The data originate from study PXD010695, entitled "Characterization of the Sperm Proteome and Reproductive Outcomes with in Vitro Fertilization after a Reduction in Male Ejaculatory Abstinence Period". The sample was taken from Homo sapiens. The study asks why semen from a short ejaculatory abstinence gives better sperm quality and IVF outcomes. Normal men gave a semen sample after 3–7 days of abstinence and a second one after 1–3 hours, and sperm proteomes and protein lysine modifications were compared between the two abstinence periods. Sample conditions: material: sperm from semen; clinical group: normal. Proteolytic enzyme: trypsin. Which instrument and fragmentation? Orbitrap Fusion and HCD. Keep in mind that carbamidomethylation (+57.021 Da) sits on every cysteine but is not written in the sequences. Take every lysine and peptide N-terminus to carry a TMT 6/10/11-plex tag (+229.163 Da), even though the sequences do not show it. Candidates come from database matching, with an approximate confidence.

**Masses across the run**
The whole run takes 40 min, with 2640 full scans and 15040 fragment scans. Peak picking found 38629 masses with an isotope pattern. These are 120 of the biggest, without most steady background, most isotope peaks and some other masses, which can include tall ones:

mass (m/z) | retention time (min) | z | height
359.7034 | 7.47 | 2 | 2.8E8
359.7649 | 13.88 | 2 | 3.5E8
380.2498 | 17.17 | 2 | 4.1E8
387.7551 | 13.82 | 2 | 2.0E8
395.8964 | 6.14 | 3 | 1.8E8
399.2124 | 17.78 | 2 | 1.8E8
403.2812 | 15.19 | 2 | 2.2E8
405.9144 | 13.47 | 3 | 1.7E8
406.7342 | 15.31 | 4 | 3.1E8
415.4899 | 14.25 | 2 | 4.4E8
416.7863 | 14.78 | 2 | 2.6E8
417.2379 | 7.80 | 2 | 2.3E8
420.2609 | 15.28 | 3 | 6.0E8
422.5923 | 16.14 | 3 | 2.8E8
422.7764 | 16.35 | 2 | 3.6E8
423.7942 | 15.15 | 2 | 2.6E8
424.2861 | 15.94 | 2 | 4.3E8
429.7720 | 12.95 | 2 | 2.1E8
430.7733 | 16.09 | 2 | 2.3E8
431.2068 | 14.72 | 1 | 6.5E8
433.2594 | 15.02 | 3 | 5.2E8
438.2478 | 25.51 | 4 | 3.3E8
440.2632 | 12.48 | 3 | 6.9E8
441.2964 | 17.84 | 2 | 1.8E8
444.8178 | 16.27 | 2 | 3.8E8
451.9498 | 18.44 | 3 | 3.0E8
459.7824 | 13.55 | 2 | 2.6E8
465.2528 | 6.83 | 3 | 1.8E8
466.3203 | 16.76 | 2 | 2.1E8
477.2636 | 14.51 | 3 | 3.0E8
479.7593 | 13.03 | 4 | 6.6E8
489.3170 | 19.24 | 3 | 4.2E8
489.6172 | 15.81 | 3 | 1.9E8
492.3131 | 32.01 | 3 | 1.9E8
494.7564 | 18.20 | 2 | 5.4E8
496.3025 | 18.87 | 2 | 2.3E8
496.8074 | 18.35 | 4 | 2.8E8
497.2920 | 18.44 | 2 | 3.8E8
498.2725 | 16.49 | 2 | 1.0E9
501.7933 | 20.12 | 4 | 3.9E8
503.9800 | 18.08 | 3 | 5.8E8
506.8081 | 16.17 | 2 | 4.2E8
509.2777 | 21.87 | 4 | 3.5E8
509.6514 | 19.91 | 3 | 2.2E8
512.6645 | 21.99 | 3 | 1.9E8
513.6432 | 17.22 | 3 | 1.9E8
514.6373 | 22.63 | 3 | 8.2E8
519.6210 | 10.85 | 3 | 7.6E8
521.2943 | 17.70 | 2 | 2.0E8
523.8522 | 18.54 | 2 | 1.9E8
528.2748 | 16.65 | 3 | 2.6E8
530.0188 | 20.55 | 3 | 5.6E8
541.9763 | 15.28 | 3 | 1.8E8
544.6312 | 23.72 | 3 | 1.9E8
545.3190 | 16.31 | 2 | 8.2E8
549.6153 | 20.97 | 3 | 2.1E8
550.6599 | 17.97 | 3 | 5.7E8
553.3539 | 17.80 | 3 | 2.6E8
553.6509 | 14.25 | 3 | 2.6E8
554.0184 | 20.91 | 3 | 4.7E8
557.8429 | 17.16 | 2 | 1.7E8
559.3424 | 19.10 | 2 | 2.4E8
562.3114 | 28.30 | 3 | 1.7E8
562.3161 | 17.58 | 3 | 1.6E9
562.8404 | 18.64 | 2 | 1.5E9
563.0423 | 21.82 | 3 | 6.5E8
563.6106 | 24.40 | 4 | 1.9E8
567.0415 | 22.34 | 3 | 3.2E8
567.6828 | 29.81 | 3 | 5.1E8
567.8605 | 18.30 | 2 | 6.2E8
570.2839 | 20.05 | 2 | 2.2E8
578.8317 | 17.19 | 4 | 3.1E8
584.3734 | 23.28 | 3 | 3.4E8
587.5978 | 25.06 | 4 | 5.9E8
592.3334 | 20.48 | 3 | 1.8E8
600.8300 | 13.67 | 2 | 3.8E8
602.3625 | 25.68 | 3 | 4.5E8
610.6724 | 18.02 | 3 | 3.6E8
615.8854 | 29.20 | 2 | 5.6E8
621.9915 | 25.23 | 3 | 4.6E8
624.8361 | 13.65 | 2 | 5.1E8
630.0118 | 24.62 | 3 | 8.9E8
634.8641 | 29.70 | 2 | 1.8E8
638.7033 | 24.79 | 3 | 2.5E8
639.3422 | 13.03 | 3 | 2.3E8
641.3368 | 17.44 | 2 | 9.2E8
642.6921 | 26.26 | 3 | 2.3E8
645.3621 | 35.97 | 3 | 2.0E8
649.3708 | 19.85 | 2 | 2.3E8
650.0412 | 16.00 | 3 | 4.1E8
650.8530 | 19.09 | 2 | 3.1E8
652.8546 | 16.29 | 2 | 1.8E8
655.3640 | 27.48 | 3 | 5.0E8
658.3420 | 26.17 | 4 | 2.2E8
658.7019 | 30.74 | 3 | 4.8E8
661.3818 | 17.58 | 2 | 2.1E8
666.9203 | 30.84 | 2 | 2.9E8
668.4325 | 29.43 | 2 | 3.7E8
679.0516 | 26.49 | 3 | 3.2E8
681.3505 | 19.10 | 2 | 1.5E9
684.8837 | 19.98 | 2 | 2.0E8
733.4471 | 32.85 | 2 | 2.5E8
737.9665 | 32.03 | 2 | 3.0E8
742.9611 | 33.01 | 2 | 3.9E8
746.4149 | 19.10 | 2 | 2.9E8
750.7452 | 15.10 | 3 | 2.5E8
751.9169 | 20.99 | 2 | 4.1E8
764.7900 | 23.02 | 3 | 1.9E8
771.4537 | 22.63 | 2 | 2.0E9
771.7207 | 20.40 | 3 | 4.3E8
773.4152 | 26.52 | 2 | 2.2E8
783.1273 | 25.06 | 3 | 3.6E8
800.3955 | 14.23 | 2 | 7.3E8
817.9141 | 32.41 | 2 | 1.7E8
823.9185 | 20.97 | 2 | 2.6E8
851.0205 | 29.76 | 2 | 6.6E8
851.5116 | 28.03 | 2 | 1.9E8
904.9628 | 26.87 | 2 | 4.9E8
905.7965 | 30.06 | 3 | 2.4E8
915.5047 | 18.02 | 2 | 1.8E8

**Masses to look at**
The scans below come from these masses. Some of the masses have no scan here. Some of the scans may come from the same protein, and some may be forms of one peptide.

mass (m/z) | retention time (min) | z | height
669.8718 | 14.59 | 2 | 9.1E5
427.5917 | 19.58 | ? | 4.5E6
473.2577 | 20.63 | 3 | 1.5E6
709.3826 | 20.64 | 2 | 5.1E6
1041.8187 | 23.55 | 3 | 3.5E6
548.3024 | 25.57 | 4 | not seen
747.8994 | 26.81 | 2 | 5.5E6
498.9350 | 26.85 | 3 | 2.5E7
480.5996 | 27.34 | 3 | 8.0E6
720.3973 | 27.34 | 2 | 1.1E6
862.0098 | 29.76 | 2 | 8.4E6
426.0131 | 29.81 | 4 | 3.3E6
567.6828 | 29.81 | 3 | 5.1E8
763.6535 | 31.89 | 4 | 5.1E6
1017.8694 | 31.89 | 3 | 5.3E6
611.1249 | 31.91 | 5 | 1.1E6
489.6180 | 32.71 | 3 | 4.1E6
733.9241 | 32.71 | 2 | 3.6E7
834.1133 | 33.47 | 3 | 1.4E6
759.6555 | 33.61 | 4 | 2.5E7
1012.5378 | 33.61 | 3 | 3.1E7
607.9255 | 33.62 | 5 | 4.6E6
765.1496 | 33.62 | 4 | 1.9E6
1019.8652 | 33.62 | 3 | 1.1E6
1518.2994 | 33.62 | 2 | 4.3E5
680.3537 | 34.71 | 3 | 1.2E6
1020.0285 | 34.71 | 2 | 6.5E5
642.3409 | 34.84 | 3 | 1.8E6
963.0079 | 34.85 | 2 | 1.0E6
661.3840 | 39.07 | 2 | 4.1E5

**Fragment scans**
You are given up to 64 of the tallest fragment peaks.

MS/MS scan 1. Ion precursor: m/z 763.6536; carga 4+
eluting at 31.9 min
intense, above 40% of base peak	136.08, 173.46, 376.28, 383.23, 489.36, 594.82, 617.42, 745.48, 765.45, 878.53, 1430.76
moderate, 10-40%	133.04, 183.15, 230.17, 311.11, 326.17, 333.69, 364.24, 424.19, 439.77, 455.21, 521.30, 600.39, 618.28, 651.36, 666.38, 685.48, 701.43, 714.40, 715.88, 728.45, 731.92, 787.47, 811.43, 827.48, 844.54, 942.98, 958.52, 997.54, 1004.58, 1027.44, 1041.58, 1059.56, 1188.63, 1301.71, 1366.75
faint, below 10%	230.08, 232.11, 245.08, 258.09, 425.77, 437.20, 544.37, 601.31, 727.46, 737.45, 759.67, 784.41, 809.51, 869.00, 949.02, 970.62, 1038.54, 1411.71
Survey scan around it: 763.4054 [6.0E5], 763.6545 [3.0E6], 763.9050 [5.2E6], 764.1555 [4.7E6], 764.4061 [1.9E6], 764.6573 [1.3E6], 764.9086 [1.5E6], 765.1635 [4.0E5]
Ion assignments:
376.28	y1 +K
489.36	y2 +L
617.42	y3 +Q
745.48	y4 +Q
844.54	y5 +V
1004.58	y6 +C
1411.71	y9 +DEY
811.43	y11++ +PI
666.38	b4
333.69	b4++
765.45	b5 +V
383.23	b5++
878.53	b6 +I
439.77	b6++
1041.58	b7 +Y
521.30	b7++
1188.63	b8 +M(+15.99)
594.82	b8++
1301.71	b9 +I
651.36	b9++
1430.76	b10 +E
715.88	b10++
942.98	b14++
600.39	y3-NH3
727.46	y4-H2O
728.45	y4-NH3
1366.75	b10-CH4SO
737.45	a5
245.08	int(DE)
311.11	int(YM(+15.99))
326.17	int(PID)
424.19	int(IYM(+15.99))
455.21	int(EPID)
618.28	int(PIDEY)
133.04	C(cam) immonium
136.08	Y immonium
230.17	intact tag
Putative peptide: HGLEVIYM(+15.99)IEPIDEYCVQQLK (99%)
Source protein: Heat shock protein HSP 90-alpha (HSP90AA1, P07900)

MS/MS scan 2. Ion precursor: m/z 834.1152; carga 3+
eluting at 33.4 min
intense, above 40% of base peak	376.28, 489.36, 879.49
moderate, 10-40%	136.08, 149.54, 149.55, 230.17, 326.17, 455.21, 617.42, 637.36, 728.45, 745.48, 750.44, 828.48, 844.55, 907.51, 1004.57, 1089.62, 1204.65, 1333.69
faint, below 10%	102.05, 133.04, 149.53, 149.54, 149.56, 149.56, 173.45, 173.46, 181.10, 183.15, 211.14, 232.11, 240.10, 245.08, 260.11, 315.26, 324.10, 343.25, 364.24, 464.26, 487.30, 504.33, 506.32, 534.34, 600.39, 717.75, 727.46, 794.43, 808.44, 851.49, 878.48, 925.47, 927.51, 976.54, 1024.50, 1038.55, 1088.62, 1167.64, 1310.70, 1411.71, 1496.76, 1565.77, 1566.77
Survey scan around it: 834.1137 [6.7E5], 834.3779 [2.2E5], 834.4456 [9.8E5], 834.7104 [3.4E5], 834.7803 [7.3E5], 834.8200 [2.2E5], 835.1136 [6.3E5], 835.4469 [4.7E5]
Against scan 1, this peptide measures about 551.26 Da lighter. The peaks in common include that scan's y1, y2, y3, y4, y5, y6 and y9. Shifted by that mass: that scan's b8 to 637.36 (b3 here), b9 to 750.44 (b4 here), b10 to 879.49 (b5 here).
Ion assignments:
376.28	y1 +K
489.36	y2 +L
617.42	y3 +Q
745.48	y4 +Q
844.55	y5 +V
1004.57	y6 +C
1167.64	y7 +Y
1411.71	y9 +DE
343.25	b1 +I
506.32	b2 +Y
637.36	b3 +M
750.44	b4 +I
879.49	b5 +E
976.54	b6 +P
1089.62	b7 +I
1204.65	b8 +D
1333.69	b9 +E
1496.76	b10 +Y
600.39	y3-NH3
728.45	y4-NH3
315.26	a1
851.49	a5
183.15	int(PI-CO)
211.14	int(PI)
232.11	int(CV-CO)
245.08	int(DE)
260.11	int(CV)
324.10	int(YC)
326.17	int(PID)
455.21	int(EPID)
102.05	E immonium
133.04	C(cam) immonium
136.08	Y immonium
230.17	intact tag
Putative peptide: IYMIEPIDEYCVQQLK (99%)
Source protein: Heat shock protein HSP 90-alpha (HSP90AA1, P07900)

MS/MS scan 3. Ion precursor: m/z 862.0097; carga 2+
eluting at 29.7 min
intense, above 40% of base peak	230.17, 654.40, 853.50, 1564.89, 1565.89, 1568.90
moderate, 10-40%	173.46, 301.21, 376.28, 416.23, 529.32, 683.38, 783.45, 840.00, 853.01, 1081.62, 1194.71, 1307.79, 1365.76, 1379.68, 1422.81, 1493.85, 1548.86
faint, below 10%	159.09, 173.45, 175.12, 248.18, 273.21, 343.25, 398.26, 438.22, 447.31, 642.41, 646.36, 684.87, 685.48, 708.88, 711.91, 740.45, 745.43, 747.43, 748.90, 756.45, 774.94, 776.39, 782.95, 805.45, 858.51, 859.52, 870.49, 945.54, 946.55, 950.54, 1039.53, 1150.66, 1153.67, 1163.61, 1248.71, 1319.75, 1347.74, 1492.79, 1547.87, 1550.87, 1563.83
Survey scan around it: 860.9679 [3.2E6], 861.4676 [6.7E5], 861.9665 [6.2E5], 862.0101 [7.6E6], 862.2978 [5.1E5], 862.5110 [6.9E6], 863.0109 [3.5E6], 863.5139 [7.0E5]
Ion assignments: no assignments
Putative peptide: not identified

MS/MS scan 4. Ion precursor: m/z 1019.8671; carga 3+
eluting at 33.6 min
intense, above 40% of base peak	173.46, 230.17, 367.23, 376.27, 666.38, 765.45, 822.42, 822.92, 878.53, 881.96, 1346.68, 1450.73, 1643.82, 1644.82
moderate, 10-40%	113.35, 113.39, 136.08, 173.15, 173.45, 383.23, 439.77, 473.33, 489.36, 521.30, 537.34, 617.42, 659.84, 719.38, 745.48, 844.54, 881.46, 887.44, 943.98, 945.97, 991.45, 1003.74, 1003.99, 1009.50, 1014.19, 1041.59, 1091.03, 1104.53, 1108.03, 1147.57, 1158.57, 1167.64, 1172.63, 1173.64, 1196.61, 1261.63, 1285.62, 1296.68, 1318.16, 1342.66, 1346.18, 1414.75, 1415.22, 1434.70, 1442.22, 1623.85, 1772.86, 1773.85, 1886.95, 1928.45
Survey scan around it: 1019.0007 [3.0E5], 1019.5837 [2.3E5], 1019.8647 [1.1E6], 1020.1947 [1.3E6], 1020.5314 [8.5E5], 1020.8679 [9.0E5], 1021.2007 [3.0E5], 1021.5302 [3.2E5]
Against scan 1, this peptide measures about 5.99 Da heavier. Shared peaks include scan 1's b6++, b7, b7++, y1, y2, y3, y4 and y5. Moved by the same mass, divided by the ion's charge: scan 1's b14++ to 945.97.
Ion assignments:
376.27	y1 +K
489.36	y2 +L
617.42	y3 +Q
745.48	y4 +Q
844.54	y5 +V
1167.64	y7 +YC
1296.68	y8 +E
1643.82	y11 +PID(+21.98)
822.42	y11++
1772.86	y12 +E
1196.61	y17++
1346.18	y20++ +GLE
367.23	b1 +H
537.34	b3 +GL
666.38	b4 +E
765.45	b5 +V
383.23	b5++
878.53	b6 +I
439.77	b6++
1041.59	b7 +Y
521.30	b7++
1172.63	b8 +M
1414.75	b10 +IE
881.46	b13++ +PID(+21.98)
945.97	b14++ +E
1014.19	prec-NH3+++
136.08	Y immonium
230.17	intact tag
822.92	y11++ 13C
881.96	b13++ 13C
1173.64	b8 13C
1644.82	y11 13C
Putative peptide: HGLEVIYMIEPIDEYCVQQLK plus a sodium ion in place of a proton (+21.982 Da), site not determined (90%)
Source protein: Heat shock protein HSP 90-alpha (HSP90AA1, P07900)

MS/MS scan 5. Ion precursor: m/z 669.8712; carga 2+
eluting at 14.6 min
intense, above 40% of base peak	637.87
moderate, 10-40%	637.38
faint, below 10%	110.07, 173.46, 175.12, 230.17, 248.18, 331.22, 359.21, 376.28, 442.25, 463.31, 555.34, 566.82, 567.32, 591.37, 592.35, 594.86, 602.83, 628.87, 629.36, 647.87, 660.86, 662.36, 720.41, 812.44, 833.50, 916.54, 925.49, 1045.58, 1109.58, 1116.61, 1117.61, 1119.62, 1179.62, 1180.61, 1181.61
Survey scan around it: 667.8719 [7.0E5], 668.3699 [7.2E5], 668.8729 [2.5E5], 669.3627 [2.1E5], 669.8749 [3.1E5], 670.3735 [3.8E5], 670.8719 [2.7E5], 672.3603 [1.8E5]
Ion assignments:
376.28	y1 +K
463.31	y2 +S
592.35	y3 +Q(+0.98)
720.41	y4 +Q
833.50	y5 +L
359.21	b1 +E
916.54	y6-CH4SO
442.25	b2-CH4SO
555.34	b3-CH4SO
812.44	b5-CH4SO
331.22	a1
637.87	prec-CH4SO++
660.86	prec-H2O++
230.17	intact tag
Putative peptide: EM(+15.99)LQQ(+0.98)SK (45%) / EM(+15.99)LQ(+0.98)QSK (45%)
Source protein: Heat shock protein HSP 90-alpha (HSP90AA1, P07900) (or a close relative)

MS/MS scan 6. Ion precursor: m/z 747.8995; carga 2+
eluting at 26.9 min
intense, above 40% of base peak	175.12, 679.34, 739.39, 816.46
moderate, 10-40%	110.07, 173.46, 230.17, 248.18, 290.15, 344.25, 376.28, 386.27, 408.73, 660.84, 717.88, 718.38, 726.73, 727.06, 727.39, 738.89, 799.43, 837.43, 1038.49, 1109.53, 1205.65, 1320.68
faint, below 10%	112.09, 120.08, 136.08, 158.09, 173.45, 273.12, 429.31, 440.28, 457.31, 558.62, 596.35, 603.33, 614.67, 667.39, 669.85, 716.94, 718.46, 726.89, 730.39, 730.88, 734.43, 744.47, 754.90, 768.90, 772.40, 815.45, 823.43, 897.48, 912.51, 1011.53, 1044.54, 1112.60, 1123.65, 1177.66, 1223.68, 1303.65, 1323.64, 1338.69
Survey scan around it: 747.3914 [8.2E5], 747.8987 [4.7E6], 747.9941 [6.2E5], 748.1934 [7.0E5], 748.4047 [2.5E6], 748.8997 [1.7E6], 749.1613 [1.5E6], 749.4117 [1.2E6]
Ion assignments:
175.12	y1 +R
290.15	y2 +N(+0.98)
679.34	y5 +LFE
1038.49	y8 +PFD
1109.53	y9 +A
386.27	b1 +R
457.31	b2 +A
816.46	b5 +PFD
408.73	b5++
1205.65	b8 +LFE
603.33	b8++
1320.68	b9 +N(+0.98)
660.84	b9++
158.09	y1-NH3
273.12	y2-NH3
440.28	b2-NH3
799.43	b5-NH3
912.51	b6-NH3
1303.65	b9-NH3
429.31	a2
1177.66	a8
738.89	prec-H2O++
739.39	prec-NH3++
112.09	R-NH3 immonium
120.08	F immonium
230.17	intact tag
Putative peptide: RAPFDLFEN(+0.98)R (99%)
Source protein: Heat shock protein HSP 90-alpha (HSP90AA1, P07900)

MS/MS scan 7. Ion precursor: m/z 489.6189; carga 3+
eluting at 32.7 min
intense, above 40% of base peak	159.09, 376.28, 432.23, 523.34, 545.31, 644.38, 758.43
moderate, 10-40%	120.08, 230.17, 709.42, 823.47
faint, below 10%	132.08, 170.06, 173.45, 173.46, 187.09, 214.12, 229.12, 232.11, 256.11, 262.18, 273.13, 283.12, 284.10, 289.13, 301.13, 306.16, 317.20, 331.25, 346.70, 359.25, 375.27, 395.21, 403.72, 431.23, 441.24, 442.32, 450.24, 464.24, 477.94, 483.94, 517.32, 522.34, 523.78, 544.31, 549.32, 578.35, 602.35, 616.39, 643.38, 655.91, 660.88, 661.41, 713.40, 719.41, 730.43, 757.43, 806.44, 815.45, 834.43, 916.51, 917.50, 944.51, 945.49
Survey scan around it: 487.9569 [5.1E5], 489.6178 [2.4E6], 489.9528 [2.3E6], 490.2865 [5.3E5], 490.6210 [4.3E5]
Ion assignments:
376.28	y1 +K
523.34	y2 +F
262.18	y2++
709.42	y3 +W
823.47	y4 +N
317.20	b1 +S
432.23	b2 +D
545.31	b3 +L
644.38	b4 +V
758.43	b5 +N
944.51	b6 +W
359.25	y1-NH3
346.70	y3-NH3++
806.44	y4-NH3
403.72	y4-NH3++
517.32	a3
616.39	a4
730.43	a5
916.51	a6
483.94	prec-NH3+++
214.12	int(VN)
229.12	int(DL)
273.13	int(NW-CO)
301.13	int(NW)
120.08	F immonium
159.09	W immonium
230.17	intact tag
Putative peptide: SDLVNWFK (99%)
Source protein: Nardilysin (NRDC, O43847)

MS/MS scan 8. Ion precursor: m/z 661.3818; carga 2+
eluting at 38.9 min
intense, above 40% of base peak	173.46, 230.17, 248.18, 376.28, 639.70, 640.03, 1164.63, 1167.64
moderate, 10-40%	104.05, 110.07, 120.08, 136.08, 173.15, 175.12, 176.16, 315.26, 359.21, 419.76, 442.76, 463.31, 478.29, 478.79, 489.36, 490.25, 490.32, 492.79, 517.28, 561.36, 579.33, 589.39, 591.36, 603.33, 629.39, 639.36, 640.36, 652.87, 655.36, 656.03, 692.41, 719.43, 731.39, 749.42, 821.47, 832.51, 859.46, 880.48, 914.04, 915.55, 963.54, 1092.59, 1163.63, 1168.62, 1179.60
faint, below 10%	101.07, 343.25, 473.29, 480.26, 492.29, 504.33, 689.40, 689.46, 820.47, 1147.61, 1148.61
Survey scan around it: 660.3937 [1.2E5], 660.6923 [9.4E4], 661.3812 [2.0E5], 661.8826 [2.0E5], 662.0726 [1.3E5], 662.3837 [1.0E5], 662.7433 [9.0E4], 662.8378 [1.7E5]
Ion assignments:
376.28	y1 +K
463.31	y2 +S
591.36	y3 +Q
719.43	y4 +Q
832.51	y5 +L
963.54	y6 +M
359.21	b1 +E
490.25	b2 +M
603.33	b3 +L
731.39	b4 +Q
859.46	b5 +Q
652.87	prec-NH3++
101.07	Q immonium
104.05	M immonium
230.17	intact tag
Putative peptide: EMLQQSK (99%)
Source protein: Heat shock protein HSP 90-alpha (HSP90AA1, P07900) (or a close relative)

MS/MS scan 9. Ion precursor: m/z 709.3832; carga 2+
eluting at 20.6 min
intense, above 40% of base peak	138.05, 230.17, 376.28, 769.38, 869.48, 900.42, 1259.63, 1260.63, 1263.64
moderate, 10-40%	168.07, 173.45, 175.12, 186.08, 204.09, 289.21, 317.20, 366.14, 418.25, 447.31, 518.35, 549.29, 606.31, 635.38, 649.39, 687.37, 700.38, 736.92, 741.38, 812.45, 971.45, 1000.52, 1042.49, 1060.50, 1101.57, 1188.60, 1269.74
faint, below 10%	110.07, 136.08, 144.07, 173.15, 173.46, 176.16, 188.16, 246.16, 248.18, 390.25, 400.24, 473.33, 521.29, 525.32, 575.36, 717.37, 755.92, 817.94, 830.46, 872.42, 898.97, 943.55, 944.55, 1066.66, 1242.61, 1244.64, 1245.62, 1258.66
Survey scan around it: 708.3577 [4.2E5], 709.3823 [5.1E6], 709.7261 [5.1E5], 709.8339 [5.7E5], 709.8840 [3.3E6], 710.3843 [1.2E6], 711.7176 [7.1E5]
Ion assignments:
376.28	y1 +K
447.31	y2 +A
518.35	y3 +A
649.39	y4 +M
812.45	y5 +Y
869.48	y6 +G
1000.52	y7 +M
1101.57	y8 +T
317.20	b1 +S
418.25	b2 +T
549.29	b3 +M
606.31	b4 +G
769.38	b5 +Y
900.42	b6 +M
971.45	b7 +A
1042.49	b8 +A
400.24	b2-H2O
289.21	a1
390.25	a2
521.29	a3
741.38	a5
872.42	a6
700.38	prec-H2O++
136.08	Y immonium
230.17	intact tag
Putative peptide: STMGYMAAK (99%)
Source protein: Heat shock protein HSP 90-alpha (HSP90AA1, P07900)

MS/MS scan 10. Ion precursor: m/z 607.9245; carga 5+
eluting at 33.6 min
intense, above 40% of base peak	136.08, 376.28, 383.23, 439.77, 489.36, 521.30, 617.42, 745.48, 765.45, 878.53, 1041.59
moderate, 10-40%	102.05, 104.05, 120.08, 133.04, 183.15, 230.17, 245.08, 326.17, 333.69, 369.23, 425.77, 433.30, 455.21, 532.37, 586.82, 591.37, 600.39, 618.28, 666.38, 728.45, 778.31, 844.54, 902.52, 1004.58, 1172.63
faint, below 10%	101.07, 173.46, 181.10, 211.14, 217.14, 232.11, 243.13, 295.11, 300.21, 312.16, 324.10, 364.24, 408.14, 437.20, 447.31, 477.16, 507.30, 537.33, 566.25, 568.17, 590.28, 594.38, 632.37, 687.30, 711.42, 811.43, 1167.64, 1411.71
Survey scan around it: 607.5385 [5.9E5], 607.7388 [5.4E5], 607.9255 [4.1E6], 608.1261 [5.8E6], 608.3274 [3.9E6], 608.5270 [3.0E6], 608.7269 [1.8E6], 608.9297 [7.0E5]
Compared with scan 1, this peptide measures about 16.00 Da lighter. The peaks in common include scan 1's y1, y2, y3, y4, y5, y6, y9 and y11++. Shifted by that mass, divided by the ion's charge: scan 1's b8 to 1172.63, b8++ to 586.82.
Ion assignments:
376.28	y1 +K
489.36	y2 +L
617.42	y3 +Q
745.48	y4 +Q
844.54	y5 +V
1004.58	y6 +C
1167.64	y7 +Y
1411.71	y9 +DE
811.43	y11++ +PI
537.33	b3 +HGL
666.38	b4 +E
333.69	b4++
765.45	b5 +V
383.23	b5++
878.53	b6 +I
439.77	b6++
1041.59	b7 +Y
521.30	b7++
1172.63	b8 +M
586.82	b8++
600.39	y3-NH3
728.45	y4-NH3
183.15	int(PI-CO)
211.14	int(PI)
243.13	int(LE)
245.08	int(DE)
295.11	int(YM)
324.10	int(YC)
326.17	int(PID)
408.14	int(DEY)
455.21	int(EPID)
568.17	int(DEYC)
618.28	int(PIDEY)
778.31	int(PIDEYC)
101.07	Q immonium
102.05	E immonium
104.05	M immonium
133.04	C(cam) immonium
136.08	Y immonium
230.17	intact tag
Putative peptide: HGLEVIYMIEPIDEYCVQQLK (99%)
Source protein: Heat shock protein HSP 90-alpha (HSP90AA1, P07900)

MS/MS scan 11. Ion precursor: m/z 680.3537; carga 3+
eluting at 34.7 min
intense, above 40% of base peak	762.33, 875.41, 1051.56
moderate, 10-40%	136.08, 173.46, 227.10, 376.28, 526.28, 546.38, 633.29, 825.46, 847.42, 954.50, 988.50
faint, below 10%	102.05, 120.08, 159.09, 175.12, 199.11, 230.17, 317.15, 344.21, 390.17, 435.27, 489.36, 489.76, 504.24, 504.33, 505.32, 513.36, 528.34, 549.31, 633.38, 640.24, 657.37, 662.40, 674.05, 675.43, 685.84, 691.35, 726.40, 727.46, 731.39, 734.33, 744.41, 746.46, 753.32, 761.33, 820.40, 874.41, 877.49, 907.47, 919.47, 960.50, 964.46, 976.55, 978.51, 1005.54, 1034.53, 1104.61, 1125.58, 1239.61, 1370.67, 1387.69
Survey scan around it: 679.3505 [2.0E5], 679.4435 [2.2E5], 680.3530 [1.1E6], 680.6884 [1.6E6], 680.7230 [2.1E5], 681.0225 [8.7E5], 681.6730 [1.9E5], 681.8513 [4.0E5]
Ion assignments:
175.12	y1 +R
435.27	y3 +FI
549.31	y4 +N
662.40	y5 +L
825.46	y6 +Y
954.50	y7 +E
1051.56	y8 +P
526.28	y8++
344.21	b1 +N
504.24	b2 +C
633.29	b3 +E
762.33	b4 +E
875.41	b5 +L
988.50	b6 +I
1034.53	y8-NH3
734.33	a4
847.42	a5
960.50	a6
199.11	int(PE-CO)
227.10	int(PE)
390.17	int(PEY)
102.05	E immonium
120.08	F immonium
136.08	Y immonium
230.17	intact tag
Putative peptide: NCEELIPEYLNFIR (99%)
Source protein: Heat shock protein HSP 90-alpha (HSP90AA1, P07900) (or a close relative)

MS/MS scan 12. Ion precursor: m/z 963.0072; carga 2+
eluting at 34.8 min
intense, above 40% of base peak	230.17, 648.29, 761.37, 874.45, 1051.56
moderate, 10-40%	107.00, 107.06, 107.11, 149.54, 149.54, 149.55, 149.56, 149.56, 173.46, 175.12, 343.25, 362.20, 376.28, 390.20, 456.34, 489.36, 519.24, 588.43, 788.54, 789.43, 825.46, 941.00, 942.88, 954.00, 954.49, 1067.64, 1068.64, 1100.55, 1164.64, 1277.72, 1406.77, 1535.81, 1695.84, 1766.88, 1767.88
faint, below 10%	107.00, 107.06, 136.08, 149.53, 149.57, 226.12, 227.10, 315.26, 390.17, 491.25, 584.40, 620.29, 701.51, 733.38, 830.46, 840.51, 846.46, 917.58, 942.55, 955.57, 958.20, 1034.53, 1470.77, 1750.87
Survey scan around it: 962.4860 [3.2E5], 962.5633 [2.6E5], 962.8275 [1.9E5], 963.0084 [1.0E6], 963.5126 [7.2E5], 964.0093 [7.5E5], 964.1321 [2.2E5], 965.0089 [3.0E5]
Against scan 11, the neutral mass is about 114.04 Da lighter. Recurring here: scan 11's y1, y6 and y8. Moved by the same mass: that scan's b2 to 390.20 (b1 here), b3 to 519.24 (b2 here), b4 to 648.29 (b3 here), b5 to 761.37 (b4 here), b6 to 874.45 (b5 here).
Ion assignments:
175.12	y1 +R
825.46	y6
1051.56	y8 +PE
1164.64	y9 +I
1277.72	y10 +L
1406.77	y11 +E
1535.81	y12 +E
390.20	b1 +C
519.24	b2 +E
648.29	b3 +E
761.37	b4 +L
874.45	b5 +I
1100.55	b7 +PE
1034.53	y8-NH3
362.20	a1
491.25	a2
620.29	a3
733.38	a4
846.46	a5
954.00	prec-H2O++
227.10	int(PE)
390.17	int(PEY)
136.08	Y immonium
230.17	intact tag
Putative peptide: CEELIPEYLNFIR (99%)
Source protein: Heat shock protein HSP 90-alpha (HSP90AA1, P07900) (or a close relative)

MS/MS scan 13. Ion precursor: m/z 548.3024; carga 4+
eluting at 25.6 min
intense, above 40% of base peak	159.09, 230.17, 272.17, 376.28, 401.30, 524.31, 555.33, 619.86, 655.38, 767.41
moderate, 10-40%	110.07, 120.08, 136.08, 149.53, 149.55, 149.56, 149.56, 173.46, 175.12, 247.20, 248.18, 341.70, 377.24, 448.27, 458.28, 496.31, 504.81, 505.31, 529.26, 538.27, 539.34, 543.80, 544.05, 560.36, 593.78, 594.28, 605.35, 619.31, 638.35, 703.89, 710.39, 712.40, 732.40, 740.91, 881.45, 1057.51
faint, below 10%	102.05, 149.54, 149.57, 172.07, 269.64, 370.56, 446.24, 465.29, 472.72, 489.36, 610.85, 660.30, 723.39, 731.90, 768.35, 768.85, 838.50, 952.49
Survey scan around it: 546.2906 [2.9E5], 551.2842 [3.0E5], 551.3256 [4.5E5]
Ion assignments:
175.12	y1 +R
272.17	y2 +P
538.27	y4 +HE
269.64	y4++
448.27	y5++ +K
504.81	y6++ +L
555.33	y7++ +T
370.56	y7+++
619.86	y8++ +E
655.38	y9++ +A
712.40	y10++ +N
740.91	y11++ +G
377.24	b1 +F
524.31	b2 +F
710.39	b3 +W
767.41	b4 +G
881.45	b5 +N
952.49	b6 +A
610.85	y8-H2O++
703.89	y10-NH3++
731.90	y11-H2O++
732.40	y11-NH3++
496.31	a2
543.80	prec-H2O++++
172.07	int(GN)
102.05	E immonium
110.07	H immonium
120.08	F immonium
159.09	W immonium
230.17	intact tag
544.05	prec-H2O++++ 13C
Putative peptide: FFWGNAETLKHEPR (99%)
Source protein: Nardilysin (NRDC, O43847)

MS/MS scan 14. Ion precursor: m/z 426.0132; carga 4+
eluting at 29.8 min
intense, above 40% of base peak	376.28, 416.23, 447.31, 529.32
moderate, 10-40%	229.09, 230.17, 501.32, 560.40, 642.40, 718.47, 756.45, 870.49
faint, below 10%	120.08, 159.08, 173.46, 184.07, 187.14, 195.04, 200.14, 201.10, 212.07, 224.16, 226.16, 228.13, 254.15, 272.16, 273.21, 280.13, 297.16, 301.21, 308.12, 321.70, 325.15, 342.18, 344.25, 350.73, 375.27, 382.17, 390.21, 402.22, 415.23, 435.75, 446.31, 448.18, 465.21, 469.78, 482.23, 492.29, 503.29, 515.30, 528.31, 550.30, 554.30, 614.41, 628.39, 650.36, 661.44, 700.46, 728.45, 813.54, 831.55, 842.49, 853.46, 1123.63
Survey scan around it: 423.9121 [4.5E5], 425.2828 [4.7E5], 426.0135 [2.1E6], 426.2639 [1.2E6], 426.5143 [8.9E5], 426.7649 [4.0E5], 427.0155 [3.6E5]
Ion assignments:
376.28	y1 +K
447.31	y2 +A
224.16	y2++
560.40	y3 +I
661.44	y4 +T
718.47	y5 +G
831.55	y6 +L
301.21	b1 +A
416.23	b2 +D
529.32	b3 +L
642.40	b4 +I
756.45	b5 +N
870.49	b6 +N
700.46	y5-H2O
350.73	y5-H2O++
813.54	y6-H2O
853.46	b6-NH3
1123.63	b9-H2O
273.21	a1
501.32	a3
614.41	a4
728.45	a5
842.49	a6
159.08	int(GT)
200.14	int(IN-CO)
201.10	int(NN-CO)
228.13	int(IN)
229.09	int(NN)
254.15	int(LGT-H2O)
272.16	int(LGT)
342.18	int(INN)
230.17	intact tag
Putative peptide: ADLINNLGTIAK (99%)
Source protein: Heat shock protein HSP 90-alpha (HSP90AA1, P07900) (or a close relative)

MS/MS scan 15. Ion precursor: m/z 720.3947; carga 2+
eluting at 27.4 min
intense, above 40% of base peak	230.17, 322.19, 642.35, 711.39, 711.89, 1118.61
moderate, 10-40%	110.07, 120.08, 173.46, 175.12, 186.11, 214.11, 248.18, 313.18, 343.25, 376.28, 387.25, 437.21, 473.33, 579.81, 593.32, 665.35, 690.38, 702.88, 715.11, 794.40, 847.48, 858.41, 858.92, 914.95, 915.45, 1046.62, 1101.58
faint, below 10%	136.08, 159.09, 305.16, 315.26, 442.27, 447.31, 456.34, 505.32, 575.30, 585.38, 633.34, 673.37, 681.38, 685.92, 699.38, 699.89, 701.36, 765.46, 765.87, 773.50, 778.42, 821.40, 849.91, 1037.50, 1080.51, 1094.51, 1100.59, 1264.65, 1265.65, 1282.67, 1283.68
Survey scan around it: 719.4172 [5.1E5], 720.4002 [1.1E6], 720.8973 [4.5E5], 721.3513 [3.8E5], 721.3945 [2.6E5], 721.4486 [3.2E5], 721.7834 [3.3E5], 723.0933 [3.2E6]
Ion assignments:
175.12	y1 +R
322.19	y2 +F
437.21	y3 +D
593.32	y4 +R
343.25	b1 +I
456.34	b2 +L
585.38	b3 +E
847.48	b5 +FD
1118.61	b7 +RD
633.34	b8++ +F
305.16	y2-NH3
575.30	y4-H2O
1080.51	y8-NH3
1100.59	b7-H2O
1101.58	b7-NH3
315.26	a1
711.39	prec-H2O++
711.89	prec-NH3++
120.08	F immonium
230.17	intact tag
Putative peptide: ILEFDRDFR (99%)
Source protein: Unconventional myosin-Id (MYO1D, O94832)

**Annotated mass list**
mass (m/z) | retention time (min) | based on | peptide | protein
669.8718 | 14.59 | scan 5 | EM(+15.99)LQQ(+0.98)SK (site uncertain) | HSP90AA1 (or a close relative)
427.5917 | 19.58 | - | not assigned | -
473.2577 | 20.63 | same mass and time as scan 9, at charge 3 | STMGYMAAK | HSP90AA1
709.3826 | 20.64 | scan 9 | STMGYMAAK | HSP90AA1
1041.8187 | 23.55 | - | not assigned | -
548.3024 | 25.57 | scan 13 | FFWGNAETLKHEPR | NRDC
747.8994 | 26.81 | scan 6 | RAPFDLFEN(+0.98)R | HSP90AA1
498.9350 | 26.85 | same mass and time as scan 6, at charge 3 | RAPFDLFEN(+0.98)R | HSP90AA1
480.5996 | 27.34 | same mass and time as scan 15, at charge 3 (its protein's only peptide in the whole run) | ILEFDRDFR | MYO1D (rests on one peptide)
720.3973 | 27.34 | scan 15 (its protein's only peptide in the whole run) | ILEFDRDFR | MYO1D (rests on one peptide)
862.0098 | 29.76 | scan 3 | not assigned | -
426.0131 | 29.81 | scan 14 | ADLINNLGTIAK | HSP90AA1 (or a close relative)
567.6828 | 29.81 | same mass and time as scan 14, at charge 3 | ADLINNLGTIAK | HSP90AA1 (or a close relative)
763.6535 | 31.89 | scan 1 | HGLEVIYM(+15.99)IEPIDEYCVQQLK | HSP90AA1
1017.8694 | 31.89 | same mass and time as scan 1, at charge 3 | HGLEVIYM(+15.99)IEPIDEYCVQQLK | HSP90AA1
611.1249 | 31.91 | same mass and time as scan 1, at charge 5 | HGLEVIYM(+15.99)IEPIDEYCVQQLK | HSP90AA1
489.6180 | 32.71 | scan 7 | SDLVNWFK | NRDC
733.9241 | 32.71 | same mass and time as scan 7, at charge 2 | SDLVNWFK | NRDC
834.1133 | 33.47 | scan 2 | IYMIEPIDEYCVQQLK | HSP90AA1
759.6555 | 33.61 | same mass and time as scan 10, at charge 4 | HGLEVIYMIEPIDEYCVQQLK | HSP90AA1
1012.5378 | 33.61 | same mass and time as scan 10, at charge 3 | HGLEVIYMIEPIDEYCVQQLK | HSP90AA1
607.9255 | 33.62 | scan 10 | HGLEVIYMIEPIDEYCVQQLK | HSP90AA1
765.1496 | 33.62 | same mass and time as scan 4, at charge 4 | HGLEVIYMIEPIDEYCVQQLK with a sodium ion in place of a proton (+21.982 Da); the site is not settled | HSP90AA1
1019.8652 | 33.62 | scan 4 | HGLEVIYMIEPIDEYCVQQLK, carrying a sodium ion in place of a proton (+21.982 Da) at an undetermined site | HSP90AA1
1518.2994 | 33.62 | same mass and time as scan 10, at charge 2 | HGLEVIYMIEPIDEYCVQQLK | HSP90AA1
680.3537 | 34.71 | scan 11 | NCEELIPEYLNFIR | HSP90AA1 (or a close relative)
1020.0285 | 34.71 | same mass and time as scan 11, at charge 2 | NCEELIPEYLNFIR | HSP90AA1 (or a close relative)
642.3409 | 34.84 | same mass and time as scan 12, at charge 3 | CEELIPEYLNFIR | HSP90AA1 (or a close relative)
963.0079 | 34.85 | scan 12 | CEELIPEYLNFIR | HSP90AA1 (or a close relative)
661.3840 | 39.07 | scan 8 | EMLQQSK | HSP90AA1 (or a close relative)

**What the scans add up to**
- Scans 1, 2, 4, 5, 6, 8, 9, 10, 11, 12 and 14: 8 peptides of Heat shock protein HSP 90-alpha (HSP90AA1, P07900). These scans cover residues 101-112, 346-355, 373-386, 401-407, 514-534 and 623-631 of its 732 residues. 4 of the peptides could also come from a close relative.
- Scans 7 and 13: 2 peptides of Nardilysin (NRDC, O43847). These scans cover residues 343-356 and 1066-1073 of its 1151 residues.